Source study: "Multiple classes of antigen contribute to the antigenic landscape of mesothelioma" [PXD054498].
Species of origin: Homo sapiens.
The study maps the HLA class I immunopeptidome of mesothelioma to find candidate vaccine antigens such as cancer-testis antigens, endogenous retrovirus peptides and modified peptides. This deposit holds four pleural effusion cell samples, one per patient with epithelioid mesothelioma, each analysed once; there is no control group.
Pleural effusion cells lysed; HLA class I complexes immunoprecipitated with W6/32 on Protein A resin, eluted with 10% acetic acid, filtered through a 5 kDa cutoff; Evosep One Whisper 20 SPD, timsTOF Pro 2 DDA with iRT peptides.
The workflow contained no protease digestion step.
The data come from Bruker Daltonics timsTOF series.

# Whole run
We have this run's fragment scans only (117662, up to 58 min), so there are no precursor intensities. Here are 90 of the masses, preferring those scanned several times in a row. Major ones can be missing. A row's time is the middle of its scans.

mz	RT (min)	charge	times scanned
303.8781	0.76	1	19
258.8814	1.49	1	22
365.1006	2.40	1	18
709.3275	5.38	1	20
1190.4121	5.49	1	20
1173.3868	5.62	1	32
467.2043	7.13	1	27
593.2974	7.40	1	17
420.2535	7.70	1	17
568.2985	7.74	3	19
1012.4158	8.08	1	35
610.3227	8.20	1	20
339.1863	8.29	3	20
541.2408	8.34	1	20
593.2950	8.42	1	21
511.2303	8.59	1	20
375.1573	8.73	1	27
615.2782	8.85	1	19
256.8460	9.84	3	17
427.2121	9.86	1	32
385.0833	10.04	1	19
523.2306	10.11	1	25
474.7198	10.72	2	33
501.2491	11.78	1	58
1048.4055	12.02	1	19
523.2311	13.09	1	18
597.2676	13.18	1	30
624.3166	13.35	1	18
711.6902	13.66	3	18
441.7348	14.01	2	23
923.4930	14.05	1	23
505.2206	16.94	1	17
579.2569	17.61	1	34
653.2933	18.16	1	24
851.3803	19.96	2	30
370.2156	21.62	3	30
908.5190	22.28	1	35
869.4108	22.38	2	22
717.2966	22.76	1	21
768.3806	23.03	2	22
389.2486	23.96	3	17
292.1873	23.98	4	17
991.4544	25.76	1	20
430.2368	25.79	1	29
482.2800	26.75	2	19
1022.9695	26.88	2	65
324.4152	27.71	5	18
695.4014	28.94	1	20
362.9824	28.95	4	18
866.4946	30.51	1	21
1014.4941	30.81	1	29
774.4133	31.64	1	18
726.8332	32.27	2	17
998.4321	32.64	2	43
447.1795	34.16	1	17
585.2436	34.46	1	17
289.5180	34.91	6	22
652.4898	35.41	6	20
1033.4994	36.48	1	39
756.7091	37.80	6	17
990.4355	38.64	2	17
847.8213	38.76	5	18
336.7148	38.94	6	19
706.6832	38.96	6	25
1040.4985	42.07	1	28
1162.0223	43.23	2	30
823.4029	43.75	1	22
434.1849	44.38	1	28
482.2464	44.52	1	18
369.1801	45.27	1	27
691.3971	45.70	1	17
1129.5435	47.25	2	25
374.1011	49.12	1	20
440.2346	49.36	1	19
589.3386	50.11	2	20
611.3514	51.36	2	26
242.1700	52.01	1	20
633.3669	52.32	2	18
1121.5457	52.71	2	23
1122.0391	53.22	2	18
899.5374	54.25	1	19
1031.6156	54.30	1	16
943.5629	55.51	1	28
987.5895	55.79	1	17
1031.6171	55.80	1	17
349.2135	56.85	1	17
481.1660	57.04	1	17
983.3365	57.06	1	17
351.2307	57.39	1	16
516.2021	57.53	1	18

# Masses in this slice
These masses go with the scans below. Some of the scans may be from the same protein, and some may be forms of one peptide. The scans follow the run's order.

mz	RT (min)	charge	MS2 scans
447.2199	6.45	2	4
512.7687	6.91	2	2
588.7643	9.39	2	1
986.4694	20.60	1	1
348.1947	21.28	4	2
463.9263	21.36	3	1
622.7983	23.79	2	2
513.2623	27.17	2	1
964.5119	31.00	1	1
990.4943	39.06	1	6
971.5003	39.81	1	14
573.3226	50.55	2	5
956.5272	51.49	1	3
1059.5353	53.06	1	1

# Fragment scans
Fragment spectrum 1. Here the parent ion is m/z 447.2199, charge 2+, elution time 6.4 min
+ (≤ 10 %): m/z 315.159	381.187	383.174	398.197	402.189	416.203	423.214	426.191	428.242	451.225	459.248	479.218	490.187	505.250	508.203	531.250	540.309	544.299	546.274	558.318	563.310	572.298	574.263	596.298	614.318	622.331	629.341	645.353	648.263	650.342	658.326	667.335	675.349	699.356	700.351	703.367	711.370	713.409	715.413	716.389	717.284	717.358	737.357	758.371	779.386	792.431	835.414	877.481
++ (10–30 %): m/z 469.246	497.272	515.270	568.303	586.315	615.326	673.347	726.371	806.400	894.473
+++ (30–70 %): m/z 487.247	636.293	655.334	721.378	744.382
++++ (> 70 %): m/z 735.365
First choice: SAVKEGTAM
Probability correct: 99%
Source protein: Protein bicaudal C homolog 1 (BICC1, Q9H694)
Fragment matches: {"y5": 508.203, "y6": 636.293, "y7": 735.365, "y8": 806.400, "b6": 572.298, "b7": 673.347, "b8": 744.382, "y5-H2O": 490.187, "y7-H2O": 717.358, "b5-H2O": 497.272, "b7-H2O": 655.334, "b8-H2O": 726.371, "a6": 544.299, "a7": 645.353, "a8": 716.389, "int(KEG)": 315.159, "int(AVKE)": 428.242}

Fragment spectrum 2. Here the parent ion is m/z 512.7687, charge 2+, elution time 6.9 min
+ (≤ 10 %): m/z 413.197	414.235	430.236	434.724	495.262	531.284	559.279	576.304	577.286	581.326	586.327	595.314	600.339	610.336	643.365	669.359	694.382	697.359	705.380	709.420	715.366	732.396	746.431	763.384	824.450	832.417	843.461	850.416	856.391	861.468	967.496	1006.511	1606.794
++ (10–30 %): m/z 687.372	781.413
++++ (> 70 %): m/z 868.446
First choice: GVSSVREKY
Probability correct: 99%
Source protein: Focal adhesion kinase 1 (PTK2, Q05397)
Fragment matches: {"y4": 595.314, "y5": 694.382, "y6": 781.413, "y7": 868.446, "y7 2+": 434.724, "b6": 586.327, "b7": 715.366, "b8": 843.461, "b7-H2O": 697.359, "a7": 687.372, "int(SSVR)": 430.236}

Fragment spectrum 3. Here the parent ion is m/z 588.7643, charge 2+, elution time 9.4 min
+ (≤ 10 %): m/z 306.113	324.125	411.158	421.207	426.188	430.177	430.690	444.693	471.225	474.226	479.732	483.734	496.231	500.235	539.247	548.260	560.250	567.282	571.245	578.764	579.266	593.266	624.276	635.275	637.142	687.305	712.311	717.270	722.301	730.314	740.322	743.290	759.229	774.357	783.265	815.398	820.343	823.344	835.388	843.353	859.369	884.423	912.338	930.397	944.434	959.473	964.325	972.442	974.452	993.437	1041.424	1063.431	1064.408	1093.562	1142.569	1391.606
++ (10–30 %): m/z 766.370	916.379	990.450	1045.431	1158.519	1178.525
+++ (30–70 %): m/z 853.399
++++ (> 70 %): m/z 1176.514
First choice: GEHSGRYEEL
Probability correct: 99%
Source protein: Monoglyceride lipase (MGLL, Q99685)
Fragment matches: {"y6": 766.370, "y7": 853.399, "y8": 990.450, "y9 2+": 560.250, "b3": 324.125, "b4": 411.158, "b6": 624.276, "b8": 916.379, "b9": 1045.431, "y7-H2O": 835.388, "y8-H2O": 972.442, "b3-H2O": 306.113, "p": 1176.514}

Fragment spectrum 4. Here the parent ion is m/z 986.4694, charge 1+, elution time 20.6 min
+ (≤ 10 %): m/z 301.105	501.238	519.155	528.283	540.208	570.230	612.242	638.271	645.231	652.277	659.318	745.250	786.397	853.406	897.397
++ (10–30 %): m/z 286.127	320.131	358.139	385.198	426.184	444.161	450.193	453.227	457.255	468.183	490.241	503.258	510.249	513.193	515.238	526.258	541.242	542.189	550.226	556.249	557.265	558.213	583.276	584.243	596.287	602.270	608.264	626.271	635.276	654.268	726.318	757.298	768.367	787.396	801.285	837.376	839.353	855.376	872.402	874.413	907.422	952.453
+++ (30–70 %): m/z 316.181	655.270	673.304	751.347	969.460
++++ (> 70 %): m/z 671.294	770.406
First choice: AEIADGNPSL
Probability correct: 99%
Source protein: Calmin (CLMN, Q96JQ2)
Fragment matches: {"y3": 316.181, "y6": 602.270, "y7": 673.304, "y8": 786.397, "b4": 385.198, "b6": 557.265, "b7": 671.294, "b8": 768.367, "b9": 855.376, "y6-H2O": 584.243, "y9-H2O": 897.397, "b7-NH3": 654.268, "b8-NH3": 751.347, "b9-H2O": 837.376, "p-NH3": 969.460}

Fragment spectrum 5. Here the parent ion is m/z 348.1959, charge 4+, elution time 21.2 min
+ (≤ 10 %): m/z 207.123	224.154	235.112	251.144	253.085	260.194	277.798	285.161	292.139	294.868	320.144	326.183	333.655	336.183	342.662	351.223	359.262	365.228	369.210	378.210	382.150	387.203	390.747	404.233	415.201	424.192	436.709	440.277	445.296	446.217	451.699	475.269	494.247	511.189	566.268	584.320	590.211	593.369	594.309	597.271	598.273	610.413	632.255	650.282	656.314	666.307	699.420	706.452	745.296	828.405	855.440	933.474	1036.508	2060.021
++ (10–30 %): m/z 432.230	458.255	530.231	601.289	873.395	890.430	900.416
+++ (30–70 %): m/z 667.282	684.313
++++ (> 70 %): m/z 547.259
First choice: RQFDHPHIVKL
Probability correct: 99%
Source protein: Focal adhesion kinase 1 (PTK2, Q05397)
Fragment matches: {"y2": 260.194, "y3": 359.262, "y6": 706.452, "y9 3+": 369.210, "b2": 285.161, "b3": 432.230, "b4": 547.259, "b5": 684.313, "b5 2+": 342.662, "b3-NH3": 415.201, "b4-NH3": 530.231, "b5-H2O": 666.307, "b5-NH3": 667.282, "b5-H2O 2+": 333.655, "b7-H2O": 900.416, "a3": 404.233, "a5": 656.314, "int(HP-CO)": 207.123, "int(HP)": 235.112, "int(HI)": 251.144}

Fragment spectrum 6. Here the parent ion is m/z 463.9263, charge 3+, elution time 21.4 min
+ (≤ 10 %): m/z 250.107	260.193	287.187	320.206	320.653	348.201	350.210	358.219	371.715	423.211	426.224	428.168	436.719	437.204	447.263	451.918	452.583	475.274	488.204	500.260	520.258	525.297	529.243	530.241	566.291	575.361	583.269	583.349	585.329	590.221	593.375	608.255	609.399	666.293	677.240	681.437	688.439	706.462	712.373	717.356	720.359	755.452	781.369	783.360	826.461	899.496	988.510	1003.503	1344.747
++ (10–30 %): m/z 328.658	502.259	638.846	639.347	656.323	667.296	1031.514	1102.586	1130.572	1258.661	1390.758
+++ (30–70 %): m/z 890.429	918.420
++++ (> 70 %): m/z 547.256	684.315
Same neutral mass as scan 5, at another charge and at about the same time. Shared peaks include that scan's b4, b5, y2 and y6.
First choice: RQFDHPHIVKL
Probability correct: 99%
Source protein: Focal adhesion kinase 1 (PTK2, Q05397)
Fragment matches: {"y2": 260.193, "y5": 609.399, "y6": 706.462, "b4": 547.256, "b5": 684.315, "b6": 781.369, "b7": 918.420, "b8": 1031.514, "b9": 1130.572, "b10": 1258.661, "b4-H2O": 529.243, "b4-NH3": 530.241, "b5-H2O": 666.293, "b5-NH3": 667.296, "a5": 656.323, "a7": 890.429, "a8": 1003.503, "a9": 1102.586, "int(PHI)": 348.201, "int(HIV)": 350.210, "int(PHIV)": 447.263, "int(PHIVK)": 575.361}

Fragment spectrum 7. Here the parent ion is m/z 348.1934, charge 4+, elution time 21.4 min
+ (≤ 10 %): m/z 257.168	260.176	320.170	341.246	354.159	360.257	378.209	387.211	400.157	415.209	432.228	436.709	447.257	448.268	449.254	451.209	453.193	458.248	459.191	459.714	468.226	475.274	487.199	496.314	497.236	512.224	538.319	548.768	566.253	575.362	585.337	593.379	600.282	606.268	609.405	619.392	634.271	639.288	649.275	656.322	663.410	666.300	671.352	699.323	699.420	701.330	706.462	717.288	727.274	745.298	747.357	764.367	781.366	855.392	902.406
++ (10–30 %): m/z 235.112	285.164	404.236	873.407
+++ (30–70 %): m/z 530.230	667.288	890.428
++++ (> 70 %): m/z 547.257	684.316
The same precursor as scan 5 and at about the same time. Shared peaks include scan 5's b2, b3, b4, b5 and y6.
First choice: RQFDHPHIVKL
Probability correct: 95%
Source protein: Focal adhesion kinase 1 (PTK2, Q05397)
Fragment matches: {"y5": 609.405, "y6": 706.462, "b2": 285.164, "b3": 432.228, "b4": 547.257, "b5": 684.316, "b6": 781.366, "b7 2+": 459.714, "y3-H2O": 341.246, "b3-NH3": 415.209, "b4-NH3": 530.230, "b5-H2O": 666.300, "b5-NH3": 667.288, "b7-NH3 2+": 451.209, "a2": 257.168, "a3": 404.236, "a5": 656.322, "int(HP)": 235.112, "int(FDH)": 400.157, "int(DHPH)": 487.199, "int(PHIVK)": 575.362}

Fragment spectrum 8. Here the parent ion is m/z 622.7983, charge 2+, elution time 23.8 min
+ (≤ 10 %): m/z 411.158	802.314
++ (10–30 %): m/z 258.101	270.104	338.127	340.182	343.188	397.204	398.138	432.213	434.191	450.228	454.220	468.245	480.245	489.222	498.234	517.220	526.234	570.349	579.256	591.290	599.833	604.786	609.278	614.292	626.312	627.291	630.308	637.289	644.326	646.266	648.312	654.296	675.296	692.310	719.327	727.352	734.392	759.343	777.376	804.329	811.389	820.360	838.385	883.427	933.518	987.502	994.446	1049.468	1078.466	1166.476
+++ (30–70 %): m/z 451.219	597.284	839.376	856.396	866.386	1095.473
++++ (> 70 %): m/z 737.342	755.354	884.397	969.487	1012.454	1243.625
First choice: QEPLEGTEQTL
Probability correct: 99%
Source protein: Activator of basal transcription 1 (ABT1, Q9ULW3)
Fragment matches: {"y5": 591.290, "y6": 648.312, "y7": 777.376, "y9": 987.502, "b2": 258.101, "b4": 468.245, "b5": 597.284, "b6": 654.296, "b7": 755.354, "b8": 884.397, "b9": 1012.454, "y3-H2O": 343.188, "y6-H2O": 630.308, "y7-H2O": 759.343, "y9-H2O": 969.487, "b3-NH3": 338.127, "b4-H2O": 450.228, "b4-NH3": 451.219, "b5-H2O": 579.256, "b6-NH3": 637.289, "b7-H2O": 737.342, "b8-H2O": 866.386, "b9-H2O": 994.446, "b10-H2O": 1095.473, "a6": 626.312, "a7": 727.352, "a8": 856.396, "p-NH3 2+": 614.292, "int(EPL)": 340.182, "int(PLEG)": 397.204, "int(PLEGTE)": 627.291}

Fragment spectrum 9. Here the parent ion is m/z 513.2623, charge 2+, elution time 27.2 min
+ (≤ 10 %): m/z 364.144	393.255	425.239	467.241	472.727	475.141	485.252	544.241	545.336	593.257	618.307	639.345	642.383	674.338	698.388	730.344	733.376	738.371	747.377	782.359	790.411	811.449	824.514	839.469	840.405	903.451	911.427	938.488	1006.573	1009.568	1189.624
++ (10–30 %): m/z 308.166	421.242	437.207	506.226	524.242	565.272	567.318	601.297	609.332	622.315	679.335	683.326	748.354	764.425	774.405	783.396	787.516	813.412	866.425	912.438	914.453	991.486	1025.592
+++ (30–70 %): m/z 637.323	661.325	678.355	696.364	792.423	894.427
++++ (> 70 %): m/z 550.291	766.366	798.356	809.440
First choice: SELGHLEQL
Probability correct: 99%
Source protein: Leucine-rich repeat neuronal protein 4 (LRRN4, Q8WUT4)
Fragment matches: {"y5": 639.345, "y6": 696.364, "y7": 809.440, "y8": 938.488, "b5": 524.242, "b6": 637.323, "b7": 766.366, "b8": 894.427, "y4-NH3": 485.252, "y5-NH3": 622.315, "y6-H2O": 678.355, "y6-NH3": 679.335, "y7-NH3": 792.423, "b5-H2O": 506.226, "b7-H2O": 748.354, "a6": 609.332, "a7": 738.371, "a8": 866.425, "int(LGH)": 308.166, "int(ELGH)": 437.207}

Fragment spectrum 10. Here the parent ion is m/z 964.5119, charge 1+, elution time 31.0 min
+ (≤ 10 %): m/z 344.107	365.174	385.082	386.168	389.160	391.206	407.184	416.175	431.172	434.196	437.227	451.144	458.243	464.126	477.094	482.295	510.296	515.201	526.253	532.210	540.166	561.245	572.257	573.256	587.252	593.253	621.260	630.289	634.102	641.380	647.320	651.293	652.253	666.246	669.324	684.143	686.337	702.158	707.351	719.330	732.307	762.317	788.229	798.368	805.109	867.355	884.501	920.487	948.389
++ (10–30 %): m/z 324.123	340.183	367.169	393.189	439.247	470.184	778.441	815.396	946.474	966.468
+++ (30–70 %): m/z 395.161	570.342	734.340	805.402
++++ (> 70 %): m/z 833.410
First choice: GEHAPELVL
Probability correct: 99%
Source protein: Leucine-rich repeat neuronal protein 4 (LRRN4, Q8WUT4)
Fragment matches: {"y5": 570.342, "y6": 641.380, "y7": 778.441, "b3": 324.123, "b4": 395.161, "b6": 621.260, "b7": 734.340, "b8": 833.410, "b8-H2O": 815.396, "a4": 367.169, "a6": 593.253, "a8": 805.402, "p-H2O": 946.474, "int(PEL)": 340.183, "int(PELV)": 439.247}

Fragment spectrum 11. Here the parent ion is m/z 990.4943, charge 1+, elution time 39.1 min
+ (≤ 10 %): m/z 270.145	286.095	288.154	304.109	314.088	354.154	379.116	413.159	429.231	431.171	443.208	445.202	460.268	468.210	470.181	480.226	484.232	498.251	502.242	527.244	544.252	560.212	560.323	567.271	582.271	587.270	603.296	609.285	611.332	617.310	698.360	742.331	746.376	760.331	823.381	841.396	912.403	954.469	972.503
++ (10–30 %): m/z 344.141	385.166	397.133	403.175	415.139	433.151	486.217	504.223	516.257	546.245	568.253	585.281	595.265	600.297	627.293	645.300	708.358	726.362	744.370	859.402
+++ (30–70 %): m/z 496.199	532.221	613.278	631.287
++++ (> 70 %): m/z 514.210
First choice: VEDSTVLDL
Probability correct: 99%
Source protein: Focal adhesion kinase 1 (PTK2, Q05397)
Fragment matches: {"y5": 560.323, "b3": 344.141, "b4": 431.171, "b5": 532.221, "b6": 631.287, "b7": 744.370, "b8": 859.402, "b4-H2O": 413.159, "b5-H2O": 514.210, "b6-H2O": 613.278, "b7-H2O": 726.362, "b8-H2O": 841.396, "a4": 403.175, "a5": 504.223, "a6": 603.296, "int(STV-H2O)": 270.145, "int(STV)": 288.154, "int(DST)": 304.109, "int(TVLD)": 429.231, "int(EDST)": 433.151}

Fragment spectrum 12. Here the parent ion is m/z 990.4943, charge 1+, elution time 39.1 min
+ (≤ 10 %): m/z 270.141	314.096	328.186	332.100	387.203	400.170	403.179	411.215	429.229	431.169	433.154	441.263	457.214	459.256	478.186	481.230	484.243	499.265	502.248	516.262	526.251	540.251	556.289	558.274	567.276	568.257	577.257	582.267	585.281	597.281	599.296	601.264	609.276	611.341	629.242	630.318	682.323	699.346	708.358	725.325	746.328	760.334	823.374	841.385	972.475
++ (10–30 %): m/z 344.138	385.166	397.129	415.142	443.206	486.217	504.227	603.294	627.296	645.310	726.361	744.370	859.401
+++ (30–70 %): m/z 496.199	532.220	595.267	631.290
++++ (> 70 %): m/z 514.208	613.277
Same precursor as scan 11 and at about the same time. Recurring here: that scan's b3, b4, b5, b6, b7 and b8.
First choice: VEDSTVLDL
Probability correct: 99%
Source protein: Focal adhesion kinase 1 (PTK2, Q05397)
Fragment matches: {"b3": 344.138, "b4": 431.169, "b5": 532.220, "b6": 631.290, "b7": 744.370, "b8": 859.401, "y4-H2O": 441.263, "b5-H2O": 514.208, "b6-H2O": 613.277, "b7-H2O": 726.361, "b8-H2O": 841.385, "a4": 403.179, "a5": 504.227, "a6": 603.294, "p-H2O": 972.475, "int(EDS-H2O)": 314.096, "int(VLD)": 328.186, "int(EDS)": 332.100, "int(TVLD)": 429.229, "int(EDST)": 433.154}

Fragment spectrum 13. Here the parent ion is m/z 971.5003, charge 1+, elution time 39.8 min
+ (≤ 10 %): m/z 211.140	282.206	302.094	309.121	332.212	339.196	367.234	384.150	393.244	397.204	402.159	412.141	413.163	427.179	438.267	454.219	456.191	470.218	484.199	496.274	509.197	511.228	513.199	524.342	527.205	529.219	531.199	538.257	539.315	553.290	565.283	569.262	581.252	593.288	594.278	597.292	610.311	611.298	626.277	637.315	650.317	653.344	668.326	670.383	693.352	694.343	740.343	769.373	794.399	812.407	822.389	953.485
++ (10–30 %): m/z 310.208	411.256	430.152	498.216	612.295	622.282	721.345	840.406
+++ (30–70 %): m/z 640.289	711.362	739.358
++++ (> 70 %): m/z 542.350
First choice: GEDGAPLVTL
Probability correct: 99%
Source protein: Leucine-rich repeat neuronal protein 4 (LRRN4, Q8WUT4)
Fragment matches: {"y3": 332.212, "y5": 542.350, "b3": 302.094, "b5": 430.152, "b6": 527.205, "b7": 640.289, "b8": 739.358, "b9": 840.406, "y5-H2O": 524.342, "b5-H2O": 412.141, "b6-H2O": 509.197, "b7-H2O": 622.282, "b8-H2O": 721.345, "b9-H2O": 822.389, "a5": 402.159, "a7": 612.295, "a8": 711.362, "a9": 812.407, "p-H2O": 953.485, "int(PL)": 211.140, "int(PLV)": 310.208, "int(GAPL)": 339.196, "int(PLVT)": 411.256}

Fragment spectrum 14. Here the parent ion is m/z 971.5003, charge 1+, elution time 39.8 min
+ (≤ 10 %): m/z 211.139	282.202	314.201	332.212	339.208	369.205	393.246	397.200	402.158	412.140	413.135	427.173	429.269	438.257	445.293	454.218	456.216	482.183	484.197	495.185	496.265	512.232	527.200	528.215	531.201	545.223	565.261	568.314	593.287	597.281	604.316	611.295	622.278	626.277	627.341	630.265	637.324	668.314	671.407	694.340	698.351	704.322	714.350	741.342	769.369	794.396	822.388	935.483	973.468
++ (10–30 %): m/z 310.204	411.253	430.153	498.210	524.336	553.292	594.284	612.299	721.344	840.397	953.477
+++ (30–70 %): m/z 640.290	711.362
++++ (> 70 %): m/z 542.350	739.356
Same precursor as scan 13 and at about the same time. Shared peaks include scan 13's b5, b6, b7, b8, b9, y3 and y5.
First choice: GEDGAPLVTL
Probability correct: 99%
Source protein: Leucine-rich repeat neuronal protein 4 (LRRN4, Q8WUT4)
Fragment matches: {"y3": 332.212, "y4": 445.293, "y5": 542.350, "b5": 430.153, "b6": 527.200, "b7": 640.290, "b8": 739.356, "b9": 840.397, "y3-H2O": 314.201, "y5-H2O": 524.336, "b5-H2O": 412.140, "b7-H2O": 622.278, "b8-H2O": 721.344, "b9-H2O": 822.388, "a5": 402.158, "a7": 612.299, "a8": 711.362, "p-H2O": 953.477, "int(PL)": 211.139, "int(PLV)": 310.204, "int(PLVT)": 411.253}

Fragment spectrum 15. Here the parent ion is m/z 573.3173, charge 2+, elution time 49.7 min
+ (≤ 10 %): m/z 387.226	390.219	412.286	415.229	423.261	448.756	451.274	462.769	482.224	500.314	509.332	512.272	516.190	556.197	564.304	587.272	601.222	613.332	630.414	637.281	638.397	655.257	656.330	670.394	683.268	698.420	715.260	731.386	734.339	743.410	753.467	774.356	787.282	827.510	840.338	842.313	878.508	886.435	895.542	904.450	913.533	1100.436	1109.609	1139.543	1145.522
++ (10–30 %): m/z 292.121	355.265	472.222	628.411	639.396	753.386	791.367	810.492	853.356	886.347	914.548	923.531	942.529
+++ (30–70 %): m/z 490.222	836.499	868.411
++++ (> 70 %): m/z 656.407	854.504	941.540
First choice: KLLGPFPTSW
Probability correct: 99%
Source protein: Leucine-rich repeat neuronal protein 4 (LRRN4, Q8WUT4)
Fragment matches: {"y2": 292.121, "y4": 490.222, "y5": 637.281, "y6": 734.339, "y7": 791.367, "y8": 904.450, "b3": 355.265, "b4": 412.286, "b5": 509.332, "b6": 656.407, "b7": 753.467, "b8": 854.504, "b9": 941.540, "y4-H2O": 472.222, "y8-H2O": 886.435, "b6-H2O": 638.397, "b6-NH3": 639.396, "b8-H2O": 836.499, "b9-H2O": 923.531, "b9-NH3 2+": 462.769, "a6": 628.411, "a9": 913.533, "p-H2O 2+": 564.304, "int(LGPF)": 415.229, "b9 M+1": 942.529}

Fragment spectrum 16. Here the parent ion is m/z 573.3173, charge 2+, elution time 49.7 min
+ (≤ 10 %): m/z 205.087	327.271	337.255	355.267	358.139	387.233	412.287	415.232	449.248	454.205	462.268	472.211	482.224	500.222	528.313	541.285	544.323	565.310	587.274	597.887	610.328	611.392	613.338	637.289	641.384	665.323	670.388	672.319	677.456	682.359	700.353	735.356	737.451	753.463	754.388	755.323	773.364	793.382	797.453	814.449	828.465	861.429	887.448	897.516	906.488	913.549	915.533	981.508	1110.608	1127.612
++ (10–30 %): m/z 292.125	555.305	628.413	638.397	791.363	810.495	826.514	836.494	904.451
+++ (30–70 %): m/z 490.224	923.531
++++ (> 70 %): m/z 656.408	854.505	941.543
The same precursor as scan 15 and at about the same time. Shared peaks include that scan's b7, b8, b9, y2, y4, y5, y7 and y8.
First choice: KLLGPFPTSW
Probability correct: 99%
Source protein: Leucine-rich repeat neuronal protein 4 (LRRN4, Q8WUT4)
Fragment matches: {"y2": 292.125, "y4": 490.224, "y5": 637.289, "y7": 791.363, "y8": 904.451, "b3": 355.267, "b4": 412.287, "b6": 656.408, "b7": 753.463, "b8": 854.505, "b9": 941.543, "y4-H2O": 472.211, "y7-H2O": 773.364, "b3-H2O": 337.255, "b6-H2O": 638.397, "b8-H2O": 836.494, "b9-H2O": 923.531, "b9-H2O 2+": 462.268, "a3": 327.271, "a6": 628.413, "a8": 826.514, "a9": 913.549, "int(LGPF)": 415.232}

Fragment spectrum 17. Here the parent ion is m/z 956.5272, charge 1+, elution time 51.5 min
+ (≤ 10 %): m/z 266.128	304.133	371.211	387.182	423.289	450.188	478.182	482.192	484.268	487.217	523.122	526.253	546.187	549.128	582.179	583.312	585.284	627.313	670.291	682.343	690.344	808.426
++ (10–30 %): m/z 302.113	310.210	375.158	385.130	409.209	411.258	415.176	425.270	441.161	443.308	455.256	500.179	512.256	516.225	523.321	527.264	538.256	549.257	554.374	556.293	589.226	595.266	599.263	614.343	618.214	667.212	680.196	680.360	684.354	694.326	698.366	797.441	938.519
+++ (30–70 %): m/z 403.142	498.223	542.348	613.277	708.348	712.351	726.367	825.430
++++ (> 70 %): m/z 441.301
First choice: SEGEIPVLL
Probability correct: 99%
Source protein: Leucine-rich repeat neuronal protein 4 (LRRN4, Q8WUT4)
Fragment matches: {"y4": 441.301, "y5": 554.374, "b4": 403.142, "b5": 516.225, "b6": 613.277, "b7": 712.351, "b8": 825.430, "y4-H2O": 423.289, "b4-H2O": 385.130, "b5-H2O": 498.223, "b6-H2O": 595.266, "b7-H2O": 694.326, "a6": 585.284, "a7": 684.354, "a8": 797.441, "p-H2O": 938.519, "int(IPV)": 310.210}

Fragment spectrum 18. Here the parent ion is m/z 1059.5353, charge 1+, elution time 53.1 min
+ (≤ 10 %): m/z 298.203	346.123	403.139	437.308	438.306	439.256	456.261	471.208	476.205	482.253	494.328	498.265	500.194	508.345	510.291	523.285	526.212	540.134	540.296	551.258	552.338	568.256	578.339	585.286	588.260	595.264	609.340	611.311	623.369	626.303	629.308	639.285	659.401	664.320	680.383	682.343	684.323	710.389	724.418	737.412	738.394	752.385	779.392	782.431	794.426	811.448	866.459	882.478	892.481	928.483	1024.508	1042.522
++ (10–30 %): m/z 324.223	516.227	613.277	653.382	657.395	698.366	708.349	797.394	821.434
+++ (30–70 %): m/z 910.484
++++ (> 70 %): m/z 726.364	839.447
First choice: GETDPLLIAM
Probability correct: 99%
Source protein: DNA-directed RNA polymerases I, II, and III subunit RPABC2 (POLR2F, P61218)
Fragment matches: {"y6": 657.395, "b4": 403.139, "b5": 500.194, "b6": 613.277, "b7": 726.364, "b8": 839.447, "b9": 910.484, "b6-H2O": 595.264, "b7-H2O": 708.349, "b8-H2O": 821.434, "b9-H2O": 892.481, "a6": 585.286, "a7": 698.366, "a8": 811.448, "a9": 882.478, "p-NH3": 1042.522, "int(PLL)": 324.223, "int(ETD)": 346.123, "int(PLLI)": 437.308, "int(DPLL)": 439.256, "int(PLLIA)": 508.345, "int(PLLI) M+1": 438.306}

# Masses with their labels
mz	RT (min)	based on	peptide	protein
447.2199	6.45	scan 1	SAVKEGTAM	BICC1
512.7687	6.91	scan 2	GVSSVREKY	PTK2
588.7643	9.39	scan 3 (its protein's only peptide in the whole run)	GEHSGRYEEL	MGLL (rests on one peptide)
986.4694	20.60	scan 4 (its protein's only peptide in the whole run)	AEIADGNPSL	CLMN (rests on one peptide)
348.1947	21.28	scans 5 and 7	RQFDHPHIVKL	PTK2
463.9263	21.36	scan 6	RQFDHPHIVKL	PTK2
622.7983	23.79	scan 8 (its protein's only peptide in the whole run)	QEPLEGTEQTL	ABT1 (rests on one peptide)
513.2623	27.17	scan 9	SELGHLEQL	LRRN4
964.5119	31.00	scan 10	GEHAPELVL	LRRN4
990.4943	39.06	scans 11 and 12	VEDSTVLDL	PTK2
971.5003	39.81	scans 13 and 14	GEDGAPLVTL	LRRN4
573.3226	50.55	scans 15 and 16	KLLGPFPTSW	LRRN4
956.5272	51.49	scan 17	SEGEIPVLL	LRRN4
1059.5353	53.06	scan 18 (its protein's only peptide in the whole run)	GETDPLLIAM	POLR2F (rests on one peptide)

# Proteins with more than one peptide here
- Scans 2, 5, 6, 7, 11 and 12: 3 peptides of Focal adhesion kinase 1 (PTK2, Q05397). These scans cover residues 103-111, 476-486 and 788-796 of its 1052 residues.
- Scans 9, 10, 13, 14, 15, 16 and 17: 5 peptides of Leucine-rich repeat neuronal protein 4 (LRRN4, Q8WUT4). These scans cover residues 93-101, 197-206, 459-467, 481-490 and 515-523 of its 740 residues.